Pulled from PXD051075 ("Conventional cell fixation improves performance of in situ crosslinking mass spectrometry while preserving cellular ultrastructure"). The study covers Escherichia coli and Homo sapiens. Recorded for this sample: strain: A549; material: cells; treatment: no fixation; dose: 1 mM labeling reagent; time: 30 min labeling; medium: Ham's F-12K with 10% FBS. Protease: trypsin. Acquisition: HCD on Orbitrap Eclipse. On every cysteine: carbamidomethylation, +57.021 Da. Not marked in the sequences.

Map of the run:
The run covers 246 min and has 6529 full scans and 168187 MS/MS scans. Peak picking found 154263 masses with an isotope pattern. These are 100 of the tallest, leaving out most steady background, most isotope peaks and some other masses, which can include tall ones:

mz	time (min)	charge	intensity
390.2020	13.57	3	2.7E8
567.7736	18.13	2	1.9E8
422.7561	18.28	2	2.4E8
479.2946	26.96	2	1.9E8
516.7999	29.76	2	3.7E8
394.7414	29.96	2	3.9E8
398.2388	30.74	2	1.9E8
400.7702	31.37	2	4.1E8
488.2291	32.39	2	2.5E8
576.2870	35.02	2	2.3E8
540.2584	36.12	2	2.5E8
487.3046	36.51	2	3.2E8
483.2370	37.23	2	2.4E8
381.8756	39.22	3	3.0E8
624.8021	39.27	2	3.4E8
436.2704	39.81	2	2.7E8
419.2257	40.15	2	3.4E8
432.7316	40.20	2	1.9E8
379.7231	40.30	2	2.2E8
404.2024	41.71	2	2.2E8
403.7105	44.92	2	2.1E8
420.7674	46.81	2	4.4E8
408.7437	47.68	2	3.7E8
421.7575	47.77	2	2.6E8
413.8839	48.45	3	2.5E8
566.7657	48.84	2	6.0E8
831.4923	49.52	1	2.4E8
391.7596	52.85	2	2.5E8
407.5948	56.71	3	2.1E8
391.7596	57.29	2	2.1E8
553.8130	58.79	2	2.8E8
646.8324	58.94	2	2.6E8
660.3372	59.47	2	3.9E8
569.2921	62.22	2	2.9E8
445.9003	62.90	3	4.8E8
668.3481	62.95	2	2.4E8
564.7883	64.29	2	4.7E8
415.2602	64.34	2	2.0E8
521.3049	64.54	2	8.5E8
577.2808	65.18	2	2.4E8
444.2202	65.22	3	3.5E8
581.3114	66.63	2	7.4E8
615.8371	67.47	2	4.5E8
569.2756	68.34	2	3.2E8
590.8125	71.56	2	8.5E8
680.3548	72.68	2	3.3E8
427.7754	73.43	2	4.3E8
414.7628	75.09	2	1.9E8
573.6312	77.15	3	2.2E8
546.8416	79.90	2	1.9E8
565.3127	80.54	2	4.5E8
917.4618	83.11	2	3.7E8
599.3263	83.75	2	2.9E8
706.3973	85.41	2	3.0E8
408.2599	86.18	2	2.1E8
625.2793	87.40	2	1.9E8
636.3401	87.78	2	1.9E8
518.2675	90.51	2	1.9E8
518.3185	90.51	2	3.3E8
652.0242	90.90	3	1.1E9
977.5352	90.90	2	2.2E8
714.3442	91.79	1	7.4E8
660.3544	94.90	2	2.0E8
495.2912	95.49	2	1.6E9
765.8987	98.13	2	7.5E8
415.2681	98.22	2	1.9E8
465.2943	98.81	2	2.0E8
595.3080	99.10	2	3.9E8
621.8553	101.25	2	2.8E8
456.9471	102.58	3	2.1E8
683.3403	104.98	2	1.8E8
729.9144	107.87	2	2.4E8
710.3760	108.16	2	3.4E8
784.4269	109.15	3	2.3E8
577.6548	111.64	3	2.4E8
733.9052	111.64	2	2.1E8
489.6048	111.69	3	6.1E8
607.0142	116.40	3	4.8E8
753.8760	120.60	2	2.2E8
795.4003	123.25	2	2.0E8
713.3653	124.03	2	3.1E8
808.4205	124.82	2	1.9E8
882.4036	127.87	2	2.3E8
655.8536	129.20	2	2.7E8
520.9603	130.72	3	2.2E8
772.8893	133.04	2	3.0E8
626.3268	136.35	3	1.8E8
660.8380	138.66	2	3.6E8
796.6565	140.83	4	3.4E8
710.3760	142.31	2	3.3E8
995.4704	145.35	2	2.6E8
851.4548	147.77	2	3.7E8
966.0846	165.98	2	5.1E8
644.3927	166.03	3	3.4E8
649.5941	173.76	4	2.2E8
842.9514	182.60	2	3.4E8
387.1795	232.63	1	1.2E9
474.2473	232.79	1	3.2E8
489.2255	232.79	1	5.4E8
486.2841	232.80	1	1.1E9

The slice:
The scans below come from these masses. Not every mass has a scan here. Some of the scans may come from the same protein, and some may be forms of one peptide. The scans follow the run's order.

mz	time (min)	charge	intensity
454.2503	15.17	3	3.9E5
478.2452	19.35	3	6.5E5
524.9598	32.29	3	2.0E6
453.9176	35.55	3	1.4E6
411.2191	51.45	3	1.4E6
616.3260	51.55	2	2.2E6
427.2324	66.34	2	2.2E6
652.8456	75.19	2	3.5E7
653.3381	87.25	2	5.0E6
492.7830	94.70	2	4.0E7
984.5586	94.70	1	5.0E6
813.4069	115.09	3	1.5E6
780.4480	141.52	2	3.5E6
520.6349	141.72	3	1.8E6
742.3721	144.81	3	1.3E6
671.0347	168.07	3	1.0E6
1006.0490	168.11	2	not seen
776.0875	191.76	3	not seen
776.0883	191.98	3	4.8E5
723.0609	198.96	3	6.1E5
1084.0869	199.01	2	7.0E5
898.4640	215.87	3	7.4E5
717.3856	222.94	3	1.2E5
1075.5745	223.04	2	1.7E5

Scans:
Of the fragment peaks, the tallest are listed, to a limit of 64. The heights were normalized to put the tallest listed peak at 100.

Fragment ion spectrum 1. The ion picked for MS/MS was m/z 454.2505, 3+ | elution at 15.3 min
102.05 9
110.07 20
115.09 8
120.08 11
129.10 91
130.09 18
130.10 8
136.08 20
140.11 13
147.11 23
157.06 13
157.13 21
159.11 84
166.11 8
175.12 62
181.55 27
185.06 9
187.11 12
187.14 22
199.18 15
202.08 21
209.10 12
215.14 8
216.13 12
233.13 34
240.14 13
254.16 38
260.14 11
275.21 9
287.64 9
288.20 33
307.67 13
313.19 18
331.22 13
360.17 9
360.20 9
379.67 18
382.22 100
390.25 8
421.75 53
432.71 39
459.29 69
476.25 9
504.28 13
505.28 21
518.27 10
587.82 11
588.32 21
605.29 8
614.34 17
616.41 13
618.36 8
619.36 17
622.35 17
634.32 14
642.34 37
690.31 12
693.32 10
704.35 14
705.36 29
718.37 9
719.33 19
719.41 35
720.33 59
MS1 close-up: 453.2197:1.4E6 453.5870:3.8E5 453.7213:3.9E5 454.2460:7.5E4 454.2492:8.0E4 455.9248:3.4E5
Annotation: 382.22 b3 | 129.10 y1-H2O | 459.29 y4 | 254.16 b2 | 642.34 b5 | 719.41 y6 | 147.11 y1 | 136.08 imm(Y) | 130.09 y1-NH3 | 313.19 int. PSK | 614.34 a5 | 240.14 b4^2+ | 476.25 int. YPSK | 275.21 y2 | 360.20 y6^2+
Best match: RPQPYPYPSKK
How sure: 99%
Other candidates: nothing close

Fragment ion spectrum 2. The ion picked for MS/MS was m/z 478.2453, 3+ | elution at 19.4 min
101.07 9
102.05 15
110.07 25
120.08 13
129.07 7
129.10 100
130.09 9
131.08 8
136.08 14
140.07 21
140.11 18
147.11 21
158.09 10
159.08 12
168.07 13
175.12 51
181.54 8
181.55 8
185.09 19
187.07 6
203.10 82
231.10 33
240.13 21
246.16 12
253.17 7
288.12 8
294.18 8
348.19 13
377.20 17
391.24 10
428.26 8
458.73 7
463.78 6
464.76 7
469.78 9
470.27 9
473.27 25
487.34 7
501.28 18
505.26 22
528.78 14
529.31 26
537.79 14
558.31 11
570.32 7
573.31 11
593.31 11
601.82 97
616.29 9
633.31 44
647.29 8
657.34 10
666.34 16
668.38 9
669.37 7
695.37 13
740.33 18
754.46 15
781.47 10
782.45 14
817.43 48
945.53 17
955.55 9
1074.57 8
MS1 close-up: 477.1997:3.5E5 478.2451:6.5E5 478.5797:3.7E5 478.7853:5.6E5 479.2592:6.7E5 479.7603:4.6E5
Annotation: 601.82 y10^2+ | 203.10 a2 | 175.12 y1 | 817.43 y6 | 633.31 y5 | 231.10 b2 | 473.27 y7^2+ | 505.26 y4 | 945.53 y7 | 377.20 y3 | 666.34 y11^2+ | 102.05 imm(E) | 528.78 y8-H2O^2+ | 537.79 y8^2+ | 246.16 y2 | 159.08 int. EG-CO | 573.31 y9^2+ | 593.31 y10-NH3^2+ | 657.34 y11-H2O^2+ | 158.09 y1-NH3 | 101.07 imm(Q) | 616.29 b6 | 1074.57 y8 | 288.12 b3 | 464.76 y7-NH3^2+ | 129.07 int. GA | 570.32 int. EKK(+56.03)Q | 187.07 int. EG
Best match: TEGAEKK(+56.03)QQMAR
How sure: 70%
Other candidates: TEGAEK(+56.03)KQQMAR [20%]

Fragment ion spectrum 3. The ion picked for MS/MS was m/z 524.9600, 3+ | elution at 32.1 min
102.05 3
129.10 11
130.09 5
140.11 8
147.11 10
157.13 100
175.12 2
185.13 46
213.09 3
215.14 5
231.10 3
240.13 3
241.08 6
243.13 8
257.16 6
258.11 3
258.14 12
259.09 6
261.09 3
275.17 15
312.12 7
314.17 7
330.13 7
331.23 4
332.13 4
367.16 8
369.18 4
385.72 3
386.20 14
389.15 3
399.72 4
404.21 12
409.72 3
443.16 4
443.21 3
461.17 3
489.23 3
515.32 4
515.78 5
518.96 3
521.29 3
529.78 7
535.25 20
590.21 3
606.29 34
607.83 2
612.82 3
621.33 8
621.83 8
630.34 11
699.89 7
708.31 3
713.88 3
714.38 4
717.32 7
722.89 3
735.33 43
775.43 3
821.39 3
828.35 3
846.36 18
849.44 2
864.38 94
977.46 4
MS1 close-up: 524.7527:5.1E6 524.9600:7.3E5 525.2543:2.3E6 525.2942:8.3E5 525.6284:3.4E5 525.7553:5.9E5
Annotation: 129.10 y1-H2O | 147.11 y1 | 621.83 b10^2+ | 699.89 y11-H2O^2+ | 529.78 b8^2+ | 130.09 y1-NH3 | 515.32 y4 | 399.72 b6^2+ | 714.38 b11^2+ 13C | 331.23 y2 | 713.88 b11^2+ | 775.43 y6 | 612.82 b10-H2O^2+ | 521.29 b4-NH3 | 518.96 precursor-H2O^3+
Best match: RRPQPYPYPSK(+56.03)K
How sure: 40%
Other candidates: something unlisted [60%]

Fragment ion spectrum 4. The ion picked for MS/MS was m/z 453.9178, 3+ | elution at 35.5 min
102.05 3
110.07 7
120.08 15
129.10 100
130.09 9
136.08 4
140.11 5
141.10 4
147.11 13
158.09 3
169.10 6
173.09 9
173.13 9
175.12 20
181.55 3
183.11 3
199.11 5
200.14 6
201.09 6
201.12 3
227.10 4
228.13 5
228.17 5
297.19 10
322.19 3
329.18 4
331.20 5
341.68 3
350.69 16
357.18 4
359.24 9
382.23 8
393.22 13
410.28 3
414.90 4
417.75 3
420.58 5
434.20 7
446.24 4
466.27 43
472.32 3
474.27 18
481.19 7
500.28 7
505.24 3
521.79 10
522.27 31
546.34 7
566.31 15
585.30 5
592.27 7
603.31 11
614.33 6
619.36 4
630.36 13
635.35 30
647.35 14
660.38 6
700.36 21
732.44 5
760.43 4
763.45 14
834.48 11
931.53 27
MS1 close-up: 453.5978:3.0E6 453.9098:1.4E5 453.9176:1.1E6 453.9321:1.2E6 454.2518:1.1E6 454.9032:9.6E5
Annotation: 129.10 b2^2+ | 700.36 y6 | 175.12 y1 | 474.27 y4 | 350.69 y6^2+ | 120.08 imm(F) | 603.31 y5 | 359.24 y3 | 546.34 b5 | 660.38 b6 | 585.30 y5-H2O | 341.68 y6-H2O^2+ | 102.05 imm(E) | 322.19 b6-NH3^2+ | 158.09 y1-NH3
Best match: KKAFANPEDALR
How sure: 99%
Other candidates: nothing close
Likely interfering peptide: VKAEPAKIEAFR, 3+, precursor 453.60. Ions: 228.17 b2 | 393.22 y3 | 522.27 y4 | 635.35 y5 | 763.45 y6 | 834.48 y7 | 931.53 y8

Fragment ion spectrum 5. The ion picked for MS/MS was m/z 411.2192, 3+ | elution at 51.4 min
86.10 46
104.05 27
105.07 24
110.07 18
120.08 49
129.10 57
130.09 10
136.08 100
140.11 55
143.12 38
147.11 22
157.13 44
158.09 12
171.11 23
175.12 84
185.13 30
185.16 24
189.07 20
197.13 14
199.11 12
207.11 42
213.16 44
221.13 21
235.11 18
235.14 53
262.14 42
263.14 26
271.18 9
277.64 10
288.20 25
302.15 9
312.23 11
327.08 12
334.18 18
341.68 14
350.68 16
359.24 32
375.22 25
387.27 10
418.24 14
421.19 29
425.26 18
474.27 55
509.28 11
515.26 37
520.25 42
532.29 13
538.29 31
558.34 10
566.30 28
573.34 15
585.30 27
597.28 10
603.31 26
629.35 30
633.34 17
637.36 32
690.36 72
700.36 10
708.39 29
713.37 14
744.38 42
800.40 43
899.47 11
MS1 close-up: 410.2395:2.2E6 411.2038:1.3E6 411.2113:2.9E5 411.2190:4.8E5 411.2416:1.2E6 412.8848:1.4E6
Compared with scan 4, the neutral mass is about 128.10 Da lighter. The peaks in common include scan 4's y1, y3, y4, y5, y6 and y6^2+. Shifted by that mass: that scan's b5 to 418.24 (b4 here), b6 to 532.29 (b5 here).
Annotation: 175.12 y1 | 474.27 y4 | 120.08 imm(F) | 86.10 imm(L/I) | 515.26 b5-NH3 | 359.24 y3 | 585.30 y5-H2O | 603.31 y5 | 288.20 y2 | 350.68 y6^2+ | 418.24 b4 | 341.68 y6-H2O^2+ | 532.29 b5 | 158.09 y1-NH3 | 700.36 y6 | 271.18 y2-NH3
Best match: KAFANPEDALR
How sure: 99%
Other candidates: nothing close
Likely interfering peptide: VAYVSFGPHAGK, 3+, precursor 411.55. Ions: 147.11 y1 | 171.11 b2 | 334.18 b3 | 509.28 y5 | 566.30 y6 | 713.37 y7 | 800.40 y8 | 899.47 y9

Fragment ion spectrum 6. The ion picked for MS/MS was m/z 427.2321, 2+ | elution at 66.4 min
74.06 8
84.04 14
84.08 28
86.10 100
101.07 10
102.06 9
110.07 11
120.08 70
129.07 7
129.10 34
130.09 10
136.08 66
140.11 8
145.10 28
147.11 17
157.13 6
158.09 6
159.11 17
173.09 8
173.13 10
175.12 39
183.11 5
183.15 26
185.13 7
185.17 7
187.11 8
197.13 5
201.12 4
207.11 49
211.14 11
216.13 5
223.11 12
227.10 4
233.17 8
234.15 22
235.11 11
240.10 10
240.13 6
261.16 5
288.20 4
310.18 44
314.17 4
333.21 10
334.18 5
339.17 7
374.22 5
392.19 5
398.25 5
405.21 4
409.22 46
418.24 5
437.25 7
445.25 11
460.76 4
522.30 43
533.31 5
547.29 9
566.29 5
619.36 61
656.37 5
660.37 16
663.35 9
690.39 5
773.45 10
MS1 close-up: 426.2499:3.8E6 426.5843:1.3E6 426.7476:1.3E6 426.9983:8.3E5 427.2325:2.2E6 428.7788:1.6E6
Annotation: 86.10 imm(L/I) | 120.08 imm(F) | 136.08 imm(Y) | 619.36 y5 | 207.11 a2 | 409.22 y3 | 310.18 y5^2+ | 522.30 y4 | 175.12 y1 | 183.15 int. PL-CO | 211.14 int. PL | 235.11 b2 | 173.13 int. LS-CO | 158.09 y1-NH3 | 690.39 y6 | 183.11 int. LS-H2O | 392.19 y3-NH3 | 201.12 int. LS
Best match: YAPLSFR
How sure: 98%
Other candidates: nothing close

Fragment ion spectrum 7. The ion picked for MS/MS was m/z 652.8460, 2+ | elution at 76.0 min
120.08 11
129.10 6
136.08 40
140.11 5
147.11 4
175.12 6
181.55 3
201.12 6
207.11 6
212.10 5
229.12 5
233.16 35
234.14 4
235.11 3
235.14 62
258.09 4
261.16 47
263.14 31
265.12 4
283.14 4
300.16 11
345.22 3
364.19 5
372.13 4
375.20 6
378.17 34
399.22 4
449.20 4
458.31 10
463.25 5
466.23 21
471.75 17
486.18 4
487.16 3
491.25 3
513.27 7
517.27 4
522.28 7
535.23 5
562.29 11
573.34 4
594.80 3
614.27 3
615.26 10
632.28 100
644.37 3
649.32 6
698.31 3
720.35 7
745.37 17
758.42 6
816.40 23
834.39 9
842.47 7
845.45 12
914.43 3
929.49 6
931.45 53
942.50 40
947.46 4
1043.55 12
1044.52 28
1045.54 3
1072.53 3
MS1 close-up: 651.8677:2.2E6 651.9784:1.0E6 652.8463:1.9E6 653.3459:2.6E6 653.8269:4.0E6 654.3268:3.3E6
Annotation: 632.28 y6-NH3 | 931.45 y9 | 261.16 b2 | 942.50 b9 | 233.16 a2 | 466.23 y9^2+ | 120.08 imm(F) | 562.29 y5 | 834.39 y8 | 720.35 y7 | 129.10 y1-H2O | 649.32 y6 | 212.10 int. PN | 234.14 y2 | 147.11 y1 | 283.14 int. PNA | 914.43 y9-NH3
Best match: FLIPNASQAESK
How sure: 99%
Other candidates: nothing close
Likely interfering peptide: VYTPSNADIGLR, 2+, precursor 653.34. Ions: 175.12 y1 | 263.14 b2 | 345.22 y3 | 364.19 b3 | 458.31 y4 | 573.34 y5 | 644.37 y6 | 758.42 y7 | 845.45 y8 | 1043.55 y10

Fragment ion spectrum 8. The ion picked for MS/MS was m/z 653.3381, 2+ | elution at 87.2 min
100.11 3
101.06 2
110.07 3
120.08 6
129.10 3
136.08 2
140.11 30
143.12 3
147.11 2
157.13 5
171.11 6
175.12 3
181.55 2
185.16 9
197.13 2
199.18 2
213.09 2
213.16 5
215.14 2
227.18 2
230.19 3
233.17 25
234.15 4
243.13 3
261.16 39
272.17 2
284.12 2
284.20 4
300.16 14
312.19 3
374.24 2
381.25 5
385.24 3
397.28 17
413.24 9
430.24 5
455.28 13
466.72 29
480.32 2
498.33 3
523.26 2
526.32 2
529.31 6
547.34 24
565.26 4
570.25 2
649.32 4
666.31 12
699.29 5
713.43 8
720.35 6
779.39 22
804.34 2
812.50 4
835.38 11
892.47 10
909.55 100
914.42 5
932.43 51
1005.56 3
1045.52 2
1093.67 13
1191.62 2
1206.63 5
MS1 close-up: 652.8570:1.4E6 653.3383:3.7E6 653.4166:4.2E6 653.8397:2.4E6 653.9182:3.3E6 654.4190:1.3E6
Relative to scan 7, the neutral mass is about 0.98 Da heavier. The peaks in common include scan 7's b2, y1, y2, y6 and y7. Moved by the same mass, divided by the ion's charge: scan 7's y8 to 835.38, y9 to 932.43, y9^2+ to 466.72.
Annotation: 932.43 y9 | 261.16 b2 | 466.72 y9^2+ | 233.17 a2 | 835.38 y8 | 720.35 y7 | 120.08 imm(F) | 914.42 y9-H2O | 234.15 y2 | 649.32 y6 | 129.10 y1-H2O | 147.11 y1 | 523.26 y10^2+ | 570.25 int. PN(+0.98)ASQA | 1045.52 y10 | 374.24 b3 | 284.12 int. PN(+0.98)A
Best match: FLIPN(+0.98)ASQAESK
How sure: 99%
Other candidates: nothing close

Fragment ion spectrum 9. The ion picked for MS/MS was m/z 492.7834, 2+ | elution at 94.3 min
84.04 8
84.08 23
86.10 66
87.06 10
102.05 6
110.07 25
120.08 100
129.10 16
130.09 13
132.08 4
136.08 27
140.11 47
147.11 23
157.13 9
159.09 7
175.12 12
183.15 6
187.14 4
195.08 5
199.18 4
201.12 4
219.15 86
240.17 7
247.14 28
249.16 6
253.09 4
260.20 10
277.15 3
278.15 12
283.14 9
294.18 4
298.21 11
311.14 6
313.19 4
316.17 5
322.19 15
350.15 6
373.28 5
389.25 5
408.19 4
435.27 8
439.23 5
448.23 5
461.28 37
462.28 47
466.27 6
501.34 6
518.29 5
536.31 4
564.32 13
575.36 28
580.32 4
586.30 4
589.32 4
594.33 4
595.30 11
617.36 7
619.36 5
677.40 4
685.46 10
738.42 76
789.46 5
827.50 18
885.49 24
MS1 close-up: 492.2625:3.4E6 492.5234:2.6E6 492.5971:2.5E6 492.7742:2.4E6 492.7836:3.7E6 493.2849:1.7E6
Annotation: 120.08 imm(F) | 219.15 a2 | 738.42 y5 | 86.10 imm(L/I) | 462.28 y3 | 461.28 int. YLK(+56.03) | 575.36 y4 | 247.14 b2 | 136.08 imm(Y) | 885.49 y6 | 147.11 y1 | 84.08 imm(K-NH3) | 129.10 y1-H2O | 130.09 y1-NH3 | 278.15 y2 | 298.21 int. LK(+56.03) | 283.14 int. FY-CO | 311.14 int. FY | 249.16 int. YL-CO | 316.17 int. K(+56.03)M | 277.15 int. YL
Best match: VFYLK(+56.03)MK
How sure: 90%
Other candidates: nothing close

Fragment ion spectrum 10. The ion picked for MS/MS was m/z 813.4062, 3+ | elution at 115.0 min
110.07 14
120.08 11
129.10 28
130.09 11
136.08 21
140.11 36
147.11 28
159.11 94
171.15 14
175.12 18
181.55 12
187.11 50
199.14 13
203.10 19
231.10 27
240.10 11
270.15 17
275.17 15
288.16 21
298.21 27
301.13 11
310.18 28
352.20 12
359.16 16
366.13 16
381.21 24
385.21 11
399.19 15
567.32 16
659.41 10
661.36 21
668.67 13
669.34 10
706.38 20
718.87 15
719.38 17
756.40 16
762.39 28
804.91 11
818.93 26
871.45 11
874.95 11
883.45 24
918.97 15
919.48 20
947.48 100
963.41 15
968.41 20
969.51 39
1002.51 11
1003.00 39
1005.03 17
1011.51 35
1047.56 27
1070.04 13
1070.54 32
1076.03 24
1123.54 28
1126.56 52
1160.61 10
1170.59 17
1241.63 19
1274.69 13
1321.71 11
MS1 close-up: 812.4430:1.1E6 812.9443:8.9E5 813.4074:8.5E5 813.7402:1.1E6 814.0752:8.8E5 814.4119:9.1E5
Annotation: 947.48 y17^2+ | 159.11 a2 | 1126.56 y20^2+ | 187.11 b2 | 1003.00 y18-NH3^2+ | 1011.51 y18^2+ | 762.39 y13^2+ | 129.10 y1-H2O | 310.18 y2 | 147.11 y1 | 231.10 int. TE | 818.93 y14^2+ | 1076.03 y19^2+ | 883.45 y15^2+ | 381.21 y3 | 288.16 b3 | 136.08 imm(Y) | 661.36 y11^2+ | 919.48 y16^2+ 13C | 203.10 int. TE-CO | 270.15 b3-H2O | 719.38 y12^2+ 13C | 359.16 int. TEQ | 567.32 y5 | 918.97 y16^2+ | 718.87 y12^2+ | 399.19 b4-H2O | 1002.51 y18-H2O^2+ | 1321.71 y11 | 130.09 y1-NH3
Best match: SVTEQGAELSN(+0.98)EERNLLSVAYK
How sure: 98%
Other candidates: nothing close

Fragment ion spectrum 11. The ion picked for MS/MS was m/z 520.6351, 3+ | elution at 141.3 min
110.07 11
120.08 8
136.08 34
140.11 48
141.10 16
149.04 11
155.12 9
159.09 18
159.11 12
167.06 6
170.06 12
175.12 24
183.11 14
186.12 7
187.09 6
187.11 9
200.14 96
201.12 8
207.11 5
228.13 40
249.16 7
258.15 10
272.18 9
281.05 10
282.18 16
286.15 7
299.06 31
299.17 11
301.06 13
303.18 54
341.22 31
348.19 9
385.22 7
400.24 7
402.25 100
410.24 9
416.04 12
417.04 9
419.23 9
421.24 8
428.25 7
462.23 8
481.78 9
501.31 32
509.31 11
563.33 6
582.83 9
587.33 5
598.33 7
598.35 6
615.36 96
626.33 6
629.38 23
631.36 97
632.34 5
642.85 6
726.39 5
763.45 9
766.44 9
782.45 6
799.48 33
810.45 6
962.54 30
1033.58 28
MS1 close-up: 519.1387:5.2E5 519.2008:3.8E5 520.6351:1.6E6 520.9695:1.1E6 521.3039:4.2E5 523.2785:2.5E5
Annotation: 402.25 y4 | 615.36 y6 | 200.14 a2 | 303.18 y3 | 228.13 b2 | 136.08 imm(Y) | 799.48 y7 | 501.31 y5 | 341.22 b3 | 962.54 y8 | 1033.58 y9 | 175.12 y1 | 183.11 int. LS-H2O | 159.11 int. SV-CO | 299.17 int. K(+56.03)N | 509.31 b5-H2O | 258.15 int. SVA | 348.19 int. YK(+56.03) | 187.11 int. SV | 410.24 b4-H2O | 481.78 y8^2+ | 419.23 int. AYK(+56.03) | 462.23 int. YK(+56.03)N | 201.12 int. LS | 385.22 y4-NH3 | 400.24 y7^2+ | 286.15 y3-NH3 | 428.25 b4 | 598.33 y6-NH3 | 598.35 b6 | 782.45 y7-NH3
Best match: NLLSVAYK(+56.03)NVVGAR
How sure: 90%
Other candidates: nothing close

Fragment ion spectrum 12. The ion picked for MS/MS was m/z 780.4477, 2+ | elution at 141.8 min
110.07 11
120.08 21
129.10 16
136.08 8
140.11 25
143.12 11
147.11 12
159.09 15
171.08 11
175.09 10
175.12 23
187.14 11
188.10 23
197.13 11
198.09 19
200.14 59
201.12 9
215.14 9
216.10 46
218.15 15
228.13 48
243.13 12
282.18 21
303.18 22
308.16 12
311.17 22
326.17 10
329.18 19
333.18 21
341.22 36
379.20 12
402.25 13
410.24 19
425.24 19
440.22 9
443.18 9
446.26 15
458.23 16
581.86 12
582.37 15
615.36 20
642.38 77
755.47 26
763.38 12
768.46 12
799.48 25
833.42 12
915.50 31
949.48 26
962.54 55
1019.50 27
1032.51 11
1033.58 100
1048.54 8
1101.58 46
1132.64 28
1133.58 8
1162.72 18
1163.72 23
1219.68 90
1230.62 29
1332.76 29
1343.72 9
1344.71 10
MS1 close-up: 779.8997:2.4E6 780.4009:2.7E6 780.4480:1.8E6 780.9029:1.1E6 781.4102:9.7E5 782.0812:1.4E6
The same neutral mass as scan 11, at another charge and at about the same time. The peaks in common include that scan's b3, y1, y3, y4, y6, y7, y8 and y9.
Annotation: 1033.58 y9 | 1219.68 y11 | 200.14 a2 | 962.54 y8 | 228.13 b2 | 341.22 b3 | 1332.76 y12 | 1132.64 y10 | 799.48 y7 | 175.12 y1 | 303.18 y3 | 615.36 y6 | 410.24 b4-H2O | 402.25 y4 | 136.08 imm(Y)
Best match: NLLSVAYK(+56.03)NVVGAR
How sure: 90%
Other candidates: nothing close

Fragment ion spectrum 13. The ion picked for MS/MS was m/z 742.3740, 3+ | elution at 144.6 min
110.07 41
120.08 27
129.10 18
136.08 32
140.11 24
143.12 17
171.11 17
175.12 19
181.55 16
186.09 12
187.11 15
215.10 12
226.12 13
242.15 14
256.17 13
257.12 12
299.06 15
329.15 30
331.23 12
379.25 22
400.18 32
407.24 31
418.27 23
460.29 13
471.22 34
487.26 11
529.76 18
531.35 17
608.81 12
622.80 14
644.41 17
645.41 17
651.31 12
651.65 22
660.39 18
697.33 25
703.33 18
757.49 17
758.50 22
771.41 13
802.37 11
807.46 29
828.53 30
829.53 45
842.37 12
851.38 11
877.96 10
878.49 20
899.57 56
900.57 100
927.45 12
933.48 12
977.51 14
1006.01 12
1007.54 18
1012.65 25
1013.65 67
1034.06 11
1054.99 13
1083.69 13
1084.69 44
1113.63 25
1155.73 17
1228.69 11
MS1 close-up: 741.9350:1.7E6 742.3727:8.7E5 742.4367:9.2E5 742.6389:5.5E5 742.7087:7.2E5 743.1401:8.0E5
Annotation: 136.08 imm(Y) | 807.46 y6 | 120.08 imm(F) | 418.27 y3 | 878.49 y7 | 129.10 y1-H2O | 1007.54 y8 | 660.39 y5 | 143.12 a2 | 531.35 y4 | 171.11 b2 | 331.23 y2 | 927.45 b9
Best match: GIVDQSQQAYQEAFEISK(+56.03)K
How sure: 55%
Other candidates: GIVDQSQQAYQEAFEISKK(+56.03) [15%]; something unlisted [30%]

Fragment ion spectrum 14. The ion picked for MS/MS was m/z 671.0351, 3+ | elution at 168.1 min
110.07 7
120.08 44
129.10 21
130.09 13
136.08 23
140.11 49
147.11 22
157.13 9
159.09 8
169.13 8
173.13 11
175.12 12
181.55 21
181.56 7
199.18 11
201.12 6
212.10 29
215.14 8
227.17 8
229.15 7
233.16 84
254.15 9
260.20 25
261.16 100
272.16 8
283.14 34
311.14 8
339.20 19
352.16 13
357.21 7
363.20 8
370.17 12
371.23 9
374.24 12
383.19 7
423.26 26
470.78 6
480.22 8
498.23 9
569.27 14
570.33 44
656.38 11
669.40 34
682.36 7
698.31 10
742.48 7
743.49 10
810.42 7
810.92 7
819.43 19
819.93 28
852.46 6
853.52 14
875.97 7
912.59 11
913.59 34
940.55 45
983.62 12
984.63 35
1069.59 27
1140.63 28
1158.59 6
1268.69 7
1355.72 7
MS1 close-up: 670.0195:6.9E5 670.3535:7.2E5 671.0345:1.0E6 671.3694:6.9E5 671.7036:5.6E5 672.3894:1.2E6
Compared with scan 7, the neutral mass is about 706.41 Da heavier. Shared peaks include that scan's b2 and y1. Shifted by that mass, divided by the ion's charge: that scan's y2 to 940.55 (y7 here), y5 to 1268.69 (y10 here), y6 to 1355.72 (y11 here), y9^2+ to 819.43 (y14^2+ here).
Annotation: 261.16 b2 | 233.16 a2 | 940.55 y7 | 570.33 y4 | 120.08 imm(F) | 669.40 y5 | 283.14 int. PNA | 212.10 int. PN | 1140.63 y9 | 819.93 y14^2+ 13C | 1069.59 y8 | 423.26 y3 | 260.20 y2 | 136.08 imm(Y) | 147.11 y1 | 129.10 y1-H2O | 819.43 y14^2+ | 853.52 y6 | 569.27 int. PNASQA | 130.09 y1-NH3 | 374.24 b3 | 370.17 int. PNAS | 656.38 b6 | 199.18 int. LI-CO | 254.15 int. SK(+56.03)-H2O | 371.23 int. SK(+56.03)V | 498.23 int. PNASQ | 272.16 int. SK(+56.03) | 311.14 int. FY | 227.17 int. LI | 1268.69 y10 | 810.92 y14-NH3^2+ | 875.97 y15^2+ | 1355.72 y11 | 810.42 y14-H2O^2+ | 470.78 y7^2+
Best match: FLIPNASQAESK(+56.03)VFYLK
How sure: 90%
Other candidates: nothing close

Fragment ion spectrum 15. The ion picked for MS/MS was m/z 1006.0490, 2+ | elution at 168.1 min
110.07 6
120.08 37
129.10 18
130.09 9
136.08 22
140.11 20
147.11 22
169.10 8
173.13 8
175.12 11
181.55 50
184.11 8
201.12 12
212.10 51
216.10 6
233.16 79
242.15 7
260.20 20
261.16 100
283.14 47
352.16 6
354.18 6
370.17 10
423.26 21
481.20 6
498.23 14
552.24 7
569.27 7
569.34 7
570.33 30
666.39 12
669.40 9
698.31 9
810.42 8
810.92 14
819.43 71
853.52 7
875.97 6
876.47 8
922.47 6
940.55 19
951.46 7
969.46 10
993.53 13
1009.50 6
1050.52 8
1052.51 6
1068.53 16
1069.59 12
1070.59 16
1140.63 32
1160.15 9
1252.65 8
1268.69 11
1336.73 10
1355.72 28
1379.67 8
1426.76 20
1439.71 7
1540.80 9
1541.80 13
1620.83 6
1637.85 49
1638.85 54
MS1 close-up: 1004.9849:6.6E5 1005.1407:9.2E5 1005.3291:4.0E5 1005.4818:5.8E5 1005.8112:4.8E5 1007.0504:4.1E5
The same neutral mass as scan 14, in a different charge state and at about the same time. Recurring here: scan 14's y6, y7, y8, y9, y10, y11, y14^2+ and y15^2+.
Annotation: 261.16 b2 | 233.16 a2 | 819.43 y14^2+ | 1638.85 y14 13C | 212.10 int. PN | 1637.85 y14 | 283.14 int. PNA | 120.08 imm(F) | 1140.63 y9 | 570.33 y4 | 1355.72 y11 | 136.08 imm(Y) | 147.11 y1 | 423.26 y3 | 260.20 y2 | 1426.76 y12 | 940.55 y7 | 129.10 y1-H2O | 1070.59 y8 13C | 810.92 y14-NH3^2+ | 498.23 int. PNASQ | 1541.80 y13 13C | 1069.59 y8 | 1268.69 y10 | 370.17 int. PNAS | 669.40 y5 | 1540.80 y13 | 130.09 y1-NH3 | 184.11 int. PN-CO | 810.42 y14-H2O^2+ | 876.47 y15^2+ 13C | 853.52 y6 | 569.27 int. PNASQA | 1620.83 y14-NH3 | 216.10 int. SQ | 875.97 y15^2+
Best match: FLIPNASQAESK(+56.03)VFYLK
How sure: 90%
Other candidates: nothing close

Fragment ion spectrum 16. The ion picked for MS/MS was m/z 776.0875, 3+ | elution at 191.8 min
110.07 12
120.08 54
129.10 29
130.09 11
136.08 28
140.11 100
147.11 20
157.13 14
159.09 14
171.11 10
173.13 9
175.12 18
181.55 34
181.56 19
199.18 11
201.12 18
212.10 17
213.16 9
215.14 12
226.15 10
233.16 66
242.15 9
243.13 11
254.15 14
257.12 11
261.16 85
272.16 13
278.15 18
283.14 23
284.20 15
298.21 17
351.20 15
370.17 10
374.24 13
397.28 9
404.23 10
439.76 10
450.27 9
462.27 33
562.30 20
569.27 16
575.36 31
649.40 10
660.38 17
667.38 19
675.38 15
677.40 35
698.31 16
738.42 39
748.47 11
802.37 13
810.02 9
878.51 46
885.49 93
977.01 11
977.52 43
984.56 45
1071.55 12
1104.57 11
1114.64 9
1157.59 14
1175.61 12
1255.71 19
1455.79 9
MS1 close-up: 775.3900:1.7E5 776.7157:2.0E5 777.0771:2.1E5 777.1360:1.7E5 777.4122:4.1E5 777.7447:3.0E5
Against scan 14, the neutral mass is about 315.16 Da heavier. Shared peaks include that scan's b2, b3 and y1. Moved by the same mass: scan 14's y2 to 575.36 (y4 here), y3 to 738.42 (y5 here), y4 to 885.49 (y6 here), y5 to 984.56 (y7 here), y7 to 1255.71 (y9 here).
Annotation: 885.49 y6 | 261.16 b2 | 233.16 a2 | 120.08 imm(F) | 984.56 y7 | 738.42 y5 | 462.27 y3 | 575.36 y4 | 129.10 y1-H2O | 136.08 imm(Y) | 283.14 int. PNA | 147.11 y1 | 1255.71 y9 | 278.15 y2 | 298.21 int. LK(+56.03) | 212.10 int. PN | 569.27 int. PNASQA | 284.20 int. K(+56.03)V | 254.15 int. SK(+56.03)-H2O | 272.16 int. SK(+56.03) | 374.24 b3 | 1071.55 b10 | 130.09 y1-NH3 | 977.01 y16^2+ | 370.17 int. PNAS | 1455.79 y11
Best match: FLIPNASQAESK(+56.03)VFYLK(+56.03)MK
How sure: 90%
Other candidates: nothing close

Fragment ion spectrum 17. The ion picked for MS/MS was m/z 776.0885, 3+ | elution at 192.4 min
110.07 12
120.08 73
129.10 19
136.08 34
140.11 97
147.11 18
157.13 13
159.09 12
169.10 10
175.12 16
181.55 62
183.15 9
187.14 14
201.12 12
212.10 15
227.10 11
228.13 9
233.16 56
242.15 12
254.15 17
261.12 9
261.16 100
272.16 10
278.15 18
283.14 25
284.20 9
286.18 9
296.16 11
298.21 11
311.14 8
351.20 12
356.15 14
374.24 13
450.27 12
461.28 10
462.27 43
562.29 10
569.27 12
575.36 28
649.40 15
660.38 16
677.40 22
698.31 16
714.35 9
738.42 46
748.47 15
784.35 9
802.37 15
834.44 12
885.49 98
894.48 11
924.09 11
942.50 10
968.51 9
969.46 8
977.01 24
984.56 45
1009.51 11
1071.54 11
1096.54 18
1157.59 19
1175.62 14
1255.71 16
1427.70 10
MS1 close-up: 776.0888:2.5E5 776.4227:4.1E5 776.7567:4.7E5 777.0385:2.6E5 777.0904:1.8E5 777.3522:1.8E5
The same precursor as scan 16. The peaks in common include scan 16's y2, y3, y4, y5, y6, y7, y9 and y16^2+.
Annotation: 261.16 b2 | 885.49 y6 | 120.08 imm(F) | 233.16 a2 | 738.42 y5 | 984.56 y7 | 462.27 y3 | 136.08 imm(Y) | 575.36 y4 | 283.14 int. PNA | 977.01 y16^2+ | 129.10 y1-H2O | 278.15 y2 | 147.11 y1 | 254.15 int. SK(+56.03)-H2O | 1255.71 y9 | 212.10 int. PN | 374.24 b3 | 569.27 int. PNASQA | 298.21 int. LK(+56.03) | 1071.54 b10 | 942.50 b9 | 272.16 int. SK(+56.03) | 461.28 int. YLK(+56.03) | 284.20 int. K(+56.03)V | 261.12 y2-NH3 | 311.14 int. FY
Best match: FLIPNASQAESK(+56.03)VFYLK(+56.03)MK
How sure: 90%
Other candidates: nothing close

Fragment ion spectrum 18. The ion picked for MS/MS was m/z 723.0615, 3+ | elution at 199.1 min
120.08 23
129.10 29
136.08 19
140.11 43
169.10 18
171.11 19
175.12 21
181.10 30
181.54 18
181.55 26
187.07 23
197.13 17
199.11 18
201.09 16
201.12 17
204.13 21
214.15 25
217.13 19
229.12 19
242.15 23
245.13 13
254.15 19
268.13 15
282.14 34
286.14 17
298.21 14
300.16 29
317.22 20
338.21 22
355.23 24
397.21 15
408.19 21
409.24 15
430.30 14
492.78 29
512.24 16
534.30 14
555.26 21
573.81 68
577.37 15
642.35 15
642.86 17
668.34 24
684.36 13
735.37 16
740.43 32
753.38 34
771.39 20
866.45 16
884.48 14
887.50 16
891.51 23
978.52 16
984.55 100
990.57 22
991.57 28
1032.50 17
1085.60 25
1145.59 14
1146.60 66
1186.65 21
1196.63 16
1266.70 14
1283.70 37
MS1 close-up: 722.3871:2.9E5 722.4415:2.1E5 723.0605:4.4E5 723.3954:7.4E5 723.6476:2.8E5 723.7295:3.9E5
Annotation: 984.55 y8 | 1283.70 y11 | 753.38 b7-H2O | 282.14 int. PTT-H2O | 740.43 y6 | 181.10 int. PT-H2O | 129.10 y1-H2O | 492.78 y8^2+ | 300.16 int. PTT | 1085.60 y9 | 214.15 a2 | 668.34 int. PFYFI | 355.23 b3 | 242.15 b2 | 120.08 imm(F) | 338.21 b3-NH3 | 204.13 y2 | 408.19 int. PFY | 555.26 int. PFYF | 1186.65 y10 | 771.39 b7 | 317.22 y3 | 136.08 imm(Y) | 171.11 int. LG | 217.13 int. PF-CO | 199.11 int. PT | 642.86 y11^2+ 13C | 201.12 int. SL | 866.45 b8-H2O | 201.09 int. AE | 887.50 y7 | 409.24 b4-NH3 | 577.37 y5 | 397.21 int. PTTP | 642.35 y11^2+ | 534.30 y9-H2O^2+ | 430.30 y4 | 298.21 int. LLA | 884.48 b8 | 245.13 int. PF | 684.36 b6
Best match: QLLAEESLPTTPFYFILGK
How sure: 99%
Other candidates: nothing close

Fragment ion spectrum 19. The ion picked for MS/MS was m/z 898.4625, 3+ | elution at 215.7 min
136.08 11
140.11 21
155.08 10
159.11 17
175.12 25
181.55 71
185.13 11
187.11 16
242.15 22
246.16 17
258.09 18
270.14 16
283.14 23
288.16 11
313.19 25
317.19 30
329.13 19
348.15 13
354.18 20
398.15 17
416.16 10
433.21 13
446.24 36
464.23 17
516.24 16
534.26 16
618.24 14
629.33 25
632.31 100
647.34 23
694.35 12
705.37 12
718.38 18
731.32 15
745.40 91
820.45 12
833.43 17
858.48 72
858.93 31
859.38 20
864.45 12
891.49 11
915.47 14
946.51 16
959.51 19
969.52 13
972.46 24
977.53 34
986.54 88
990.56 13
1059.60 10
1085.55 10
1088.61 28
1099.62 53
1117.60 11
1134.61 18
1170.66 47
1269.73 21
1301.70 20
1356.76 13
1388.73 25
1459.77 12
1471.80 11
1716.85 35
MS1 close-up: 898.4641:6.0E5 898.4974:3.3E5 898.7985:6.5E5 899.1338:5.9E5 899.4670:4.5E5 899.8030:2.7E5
Annotation: 632.31 y5 | 745.40 y6 | 986.54 y8 | 858.48 y7 | 1099.62 y9 | 1170.66 y10 | 446.24 y4 | 1716.85 y15 | 977.53 b9 | 858.93 y15^2+ | 317.19 y3 | 175.12 y1 | 313.19 int. LAQ | 1388.73 y12 | 647.34 b6-H2O | 242.15 int. QL | 1301.70 y11 | 959.51 b9-H2O | 329.13 int. PCA | 258.09 int. PC | 718.38 b7-H2O | 246.16 y2 | 159.11 a2 | 270.14 b3-H2O | 534.26 b5-H2O | 187.11 b2 | 915.47 y16^2+ | 618.24 int. PCASMA | 969.52 y8-NH3 | 433.21 b4-H2O | 864.45 b8 | 1459.77 y13 | 288.16 b3 | 185.13 int. LA | 136.08 imm(Y) | 416.16 int. PCAS
Best match: SVTYTLAQLPCASMALQILWEAAR
How sure: 99%
Other candidates: nothing close

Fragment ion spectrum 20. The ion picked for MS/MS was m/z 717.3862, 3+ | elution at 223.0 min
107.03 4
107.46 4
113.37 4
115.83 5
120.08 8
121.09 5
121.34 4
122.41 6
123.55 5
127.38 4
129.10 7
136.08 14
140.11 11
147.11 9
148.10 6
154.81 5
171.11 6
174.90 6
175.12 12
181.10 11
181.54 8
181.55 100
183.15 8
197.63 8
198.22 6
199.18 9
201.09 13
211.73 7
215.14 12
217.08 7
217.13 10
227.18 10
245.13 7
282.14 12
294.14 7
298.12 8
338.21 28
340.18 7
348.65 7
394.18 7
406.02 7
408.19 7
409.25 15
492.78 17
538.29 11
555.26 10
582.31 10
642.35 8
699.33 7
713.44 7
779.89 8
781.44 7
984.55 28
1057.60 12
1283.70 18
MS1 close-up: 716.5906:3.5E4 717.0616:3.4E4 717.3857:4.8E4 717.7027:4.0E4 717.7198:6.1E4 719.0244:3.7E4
Relative to scan 18, this peptide measures about 17.03 Da lighter. The peaks in common include scan 18's y8, y8^2+, y11 and y11^2+. Moved by the same mass: scan 18's b3 to 338.21.
Annotation: 338.21 b3 | 984.55 y8 | 1283.70 y11 | 492.78 y8^2+ | 409.25 b4 | 136.08 imm(Y) | 538.29 b5 | 555.26 int. PFYF | 147.11 y1 | 120.08 imm(F) | 642.35 y11^2+ | 408.19 int. PFY | 129.10 y1-H2O
Best match: (-17.03)-QLLAEESLPTTPFYFILGK
How sure: 90%
Other candidates: nothing close

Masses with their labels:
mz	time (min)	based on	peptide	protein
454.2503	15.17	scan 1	RPQPYPYPSKK	TMX1
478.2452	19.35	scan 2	TEGAEKK(+56.03)QQMAR (site uncertain)	YWHAZ
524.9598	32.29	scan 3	RRPQPYPYPSK(+56.03)K (only a guess)	TMX1, if the peptide is right
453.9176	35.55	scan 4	KKAFANPEDALR	PTGES
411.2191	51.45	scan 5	KAFANPEDALR	PTGES
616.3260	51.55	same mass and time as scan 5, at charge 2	KAFANPEDALR	PTGES
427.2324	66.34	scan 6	YAPLSFR	VTI1B
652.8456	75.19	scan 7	FLIPNASQAESK	YWHAZ
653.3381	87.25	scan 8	FLIPN(+0.98)ASQAESK	YWHAZ
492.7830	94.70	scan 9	VFYLK(+56.03)MK	YWHAZ (or a close relative)
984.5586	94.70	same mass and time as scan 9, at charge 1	VFYLK(+56.03)MK	YWHAZ (or a close relative)
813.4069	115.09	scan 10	SVTEQGAELSN(+0.98)EERNLLSVAYK	YWHAZ
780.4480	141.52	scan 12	NLLSVAYK(+56.03)NVVGAR	YWHAZ (or a close relative)
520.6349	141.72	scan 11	NLLSVAYK(+56.03)NVVGAR	YWHAZ (or a close relative)
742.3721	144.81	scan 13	GIVDQSQQAYQEAFEISK(+56.03)K (uncertain)	YWHAZ, if the peptide is right
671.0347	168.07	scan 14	FLIPNASQAESK(+56.03)VFYLK	YWHAZ
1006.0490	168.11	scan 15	FLIPNASQAESK(+56.03)VFYLK	YWHAZ
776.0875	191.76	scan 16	FLIPNASQAESK(+56.03)VFYLK(+56.03)MK	YWHAZ
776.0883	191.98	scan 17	FLIPNASQAESK(+56.03)VFYLK(+56.03)MK	YWHAZ
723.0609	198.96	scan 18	QLLAEESLPTTPFYFILGK	WDR75
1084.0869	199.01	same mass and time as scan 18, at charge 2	QLLAEESLPTTPFYFILGK	WDR75
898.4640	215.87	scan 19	SVTYTLAQLPCASMALQILWEAAR	PTGES
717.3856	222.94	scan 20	(-17.03)-QLLAEESLPTTPFYFILGK	WDR75
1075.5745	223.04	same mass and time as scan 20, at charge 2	(-17.03)-QLLAEESLPTTPFYFILGK	WDR75

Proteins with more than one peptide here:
- Scans 2, 7, 8, 9, 10, 11, 12, 14, 15, 16 and 17: 7 peptides of 14-3-3 protein zeta/delta (YWHAZ, P63104). These scans cover residues 28-55, 69-80 and 104-122 of its 245 residues. 2 of the peptides could also come from a close relative. Scan 13 may belong here too.
- Scans 4, 5 and 19: 3 peptides of Prostaglandin E synthase (PTGES, O14684). These scans cover residues 41-52 and 127-150 of its 152 residues.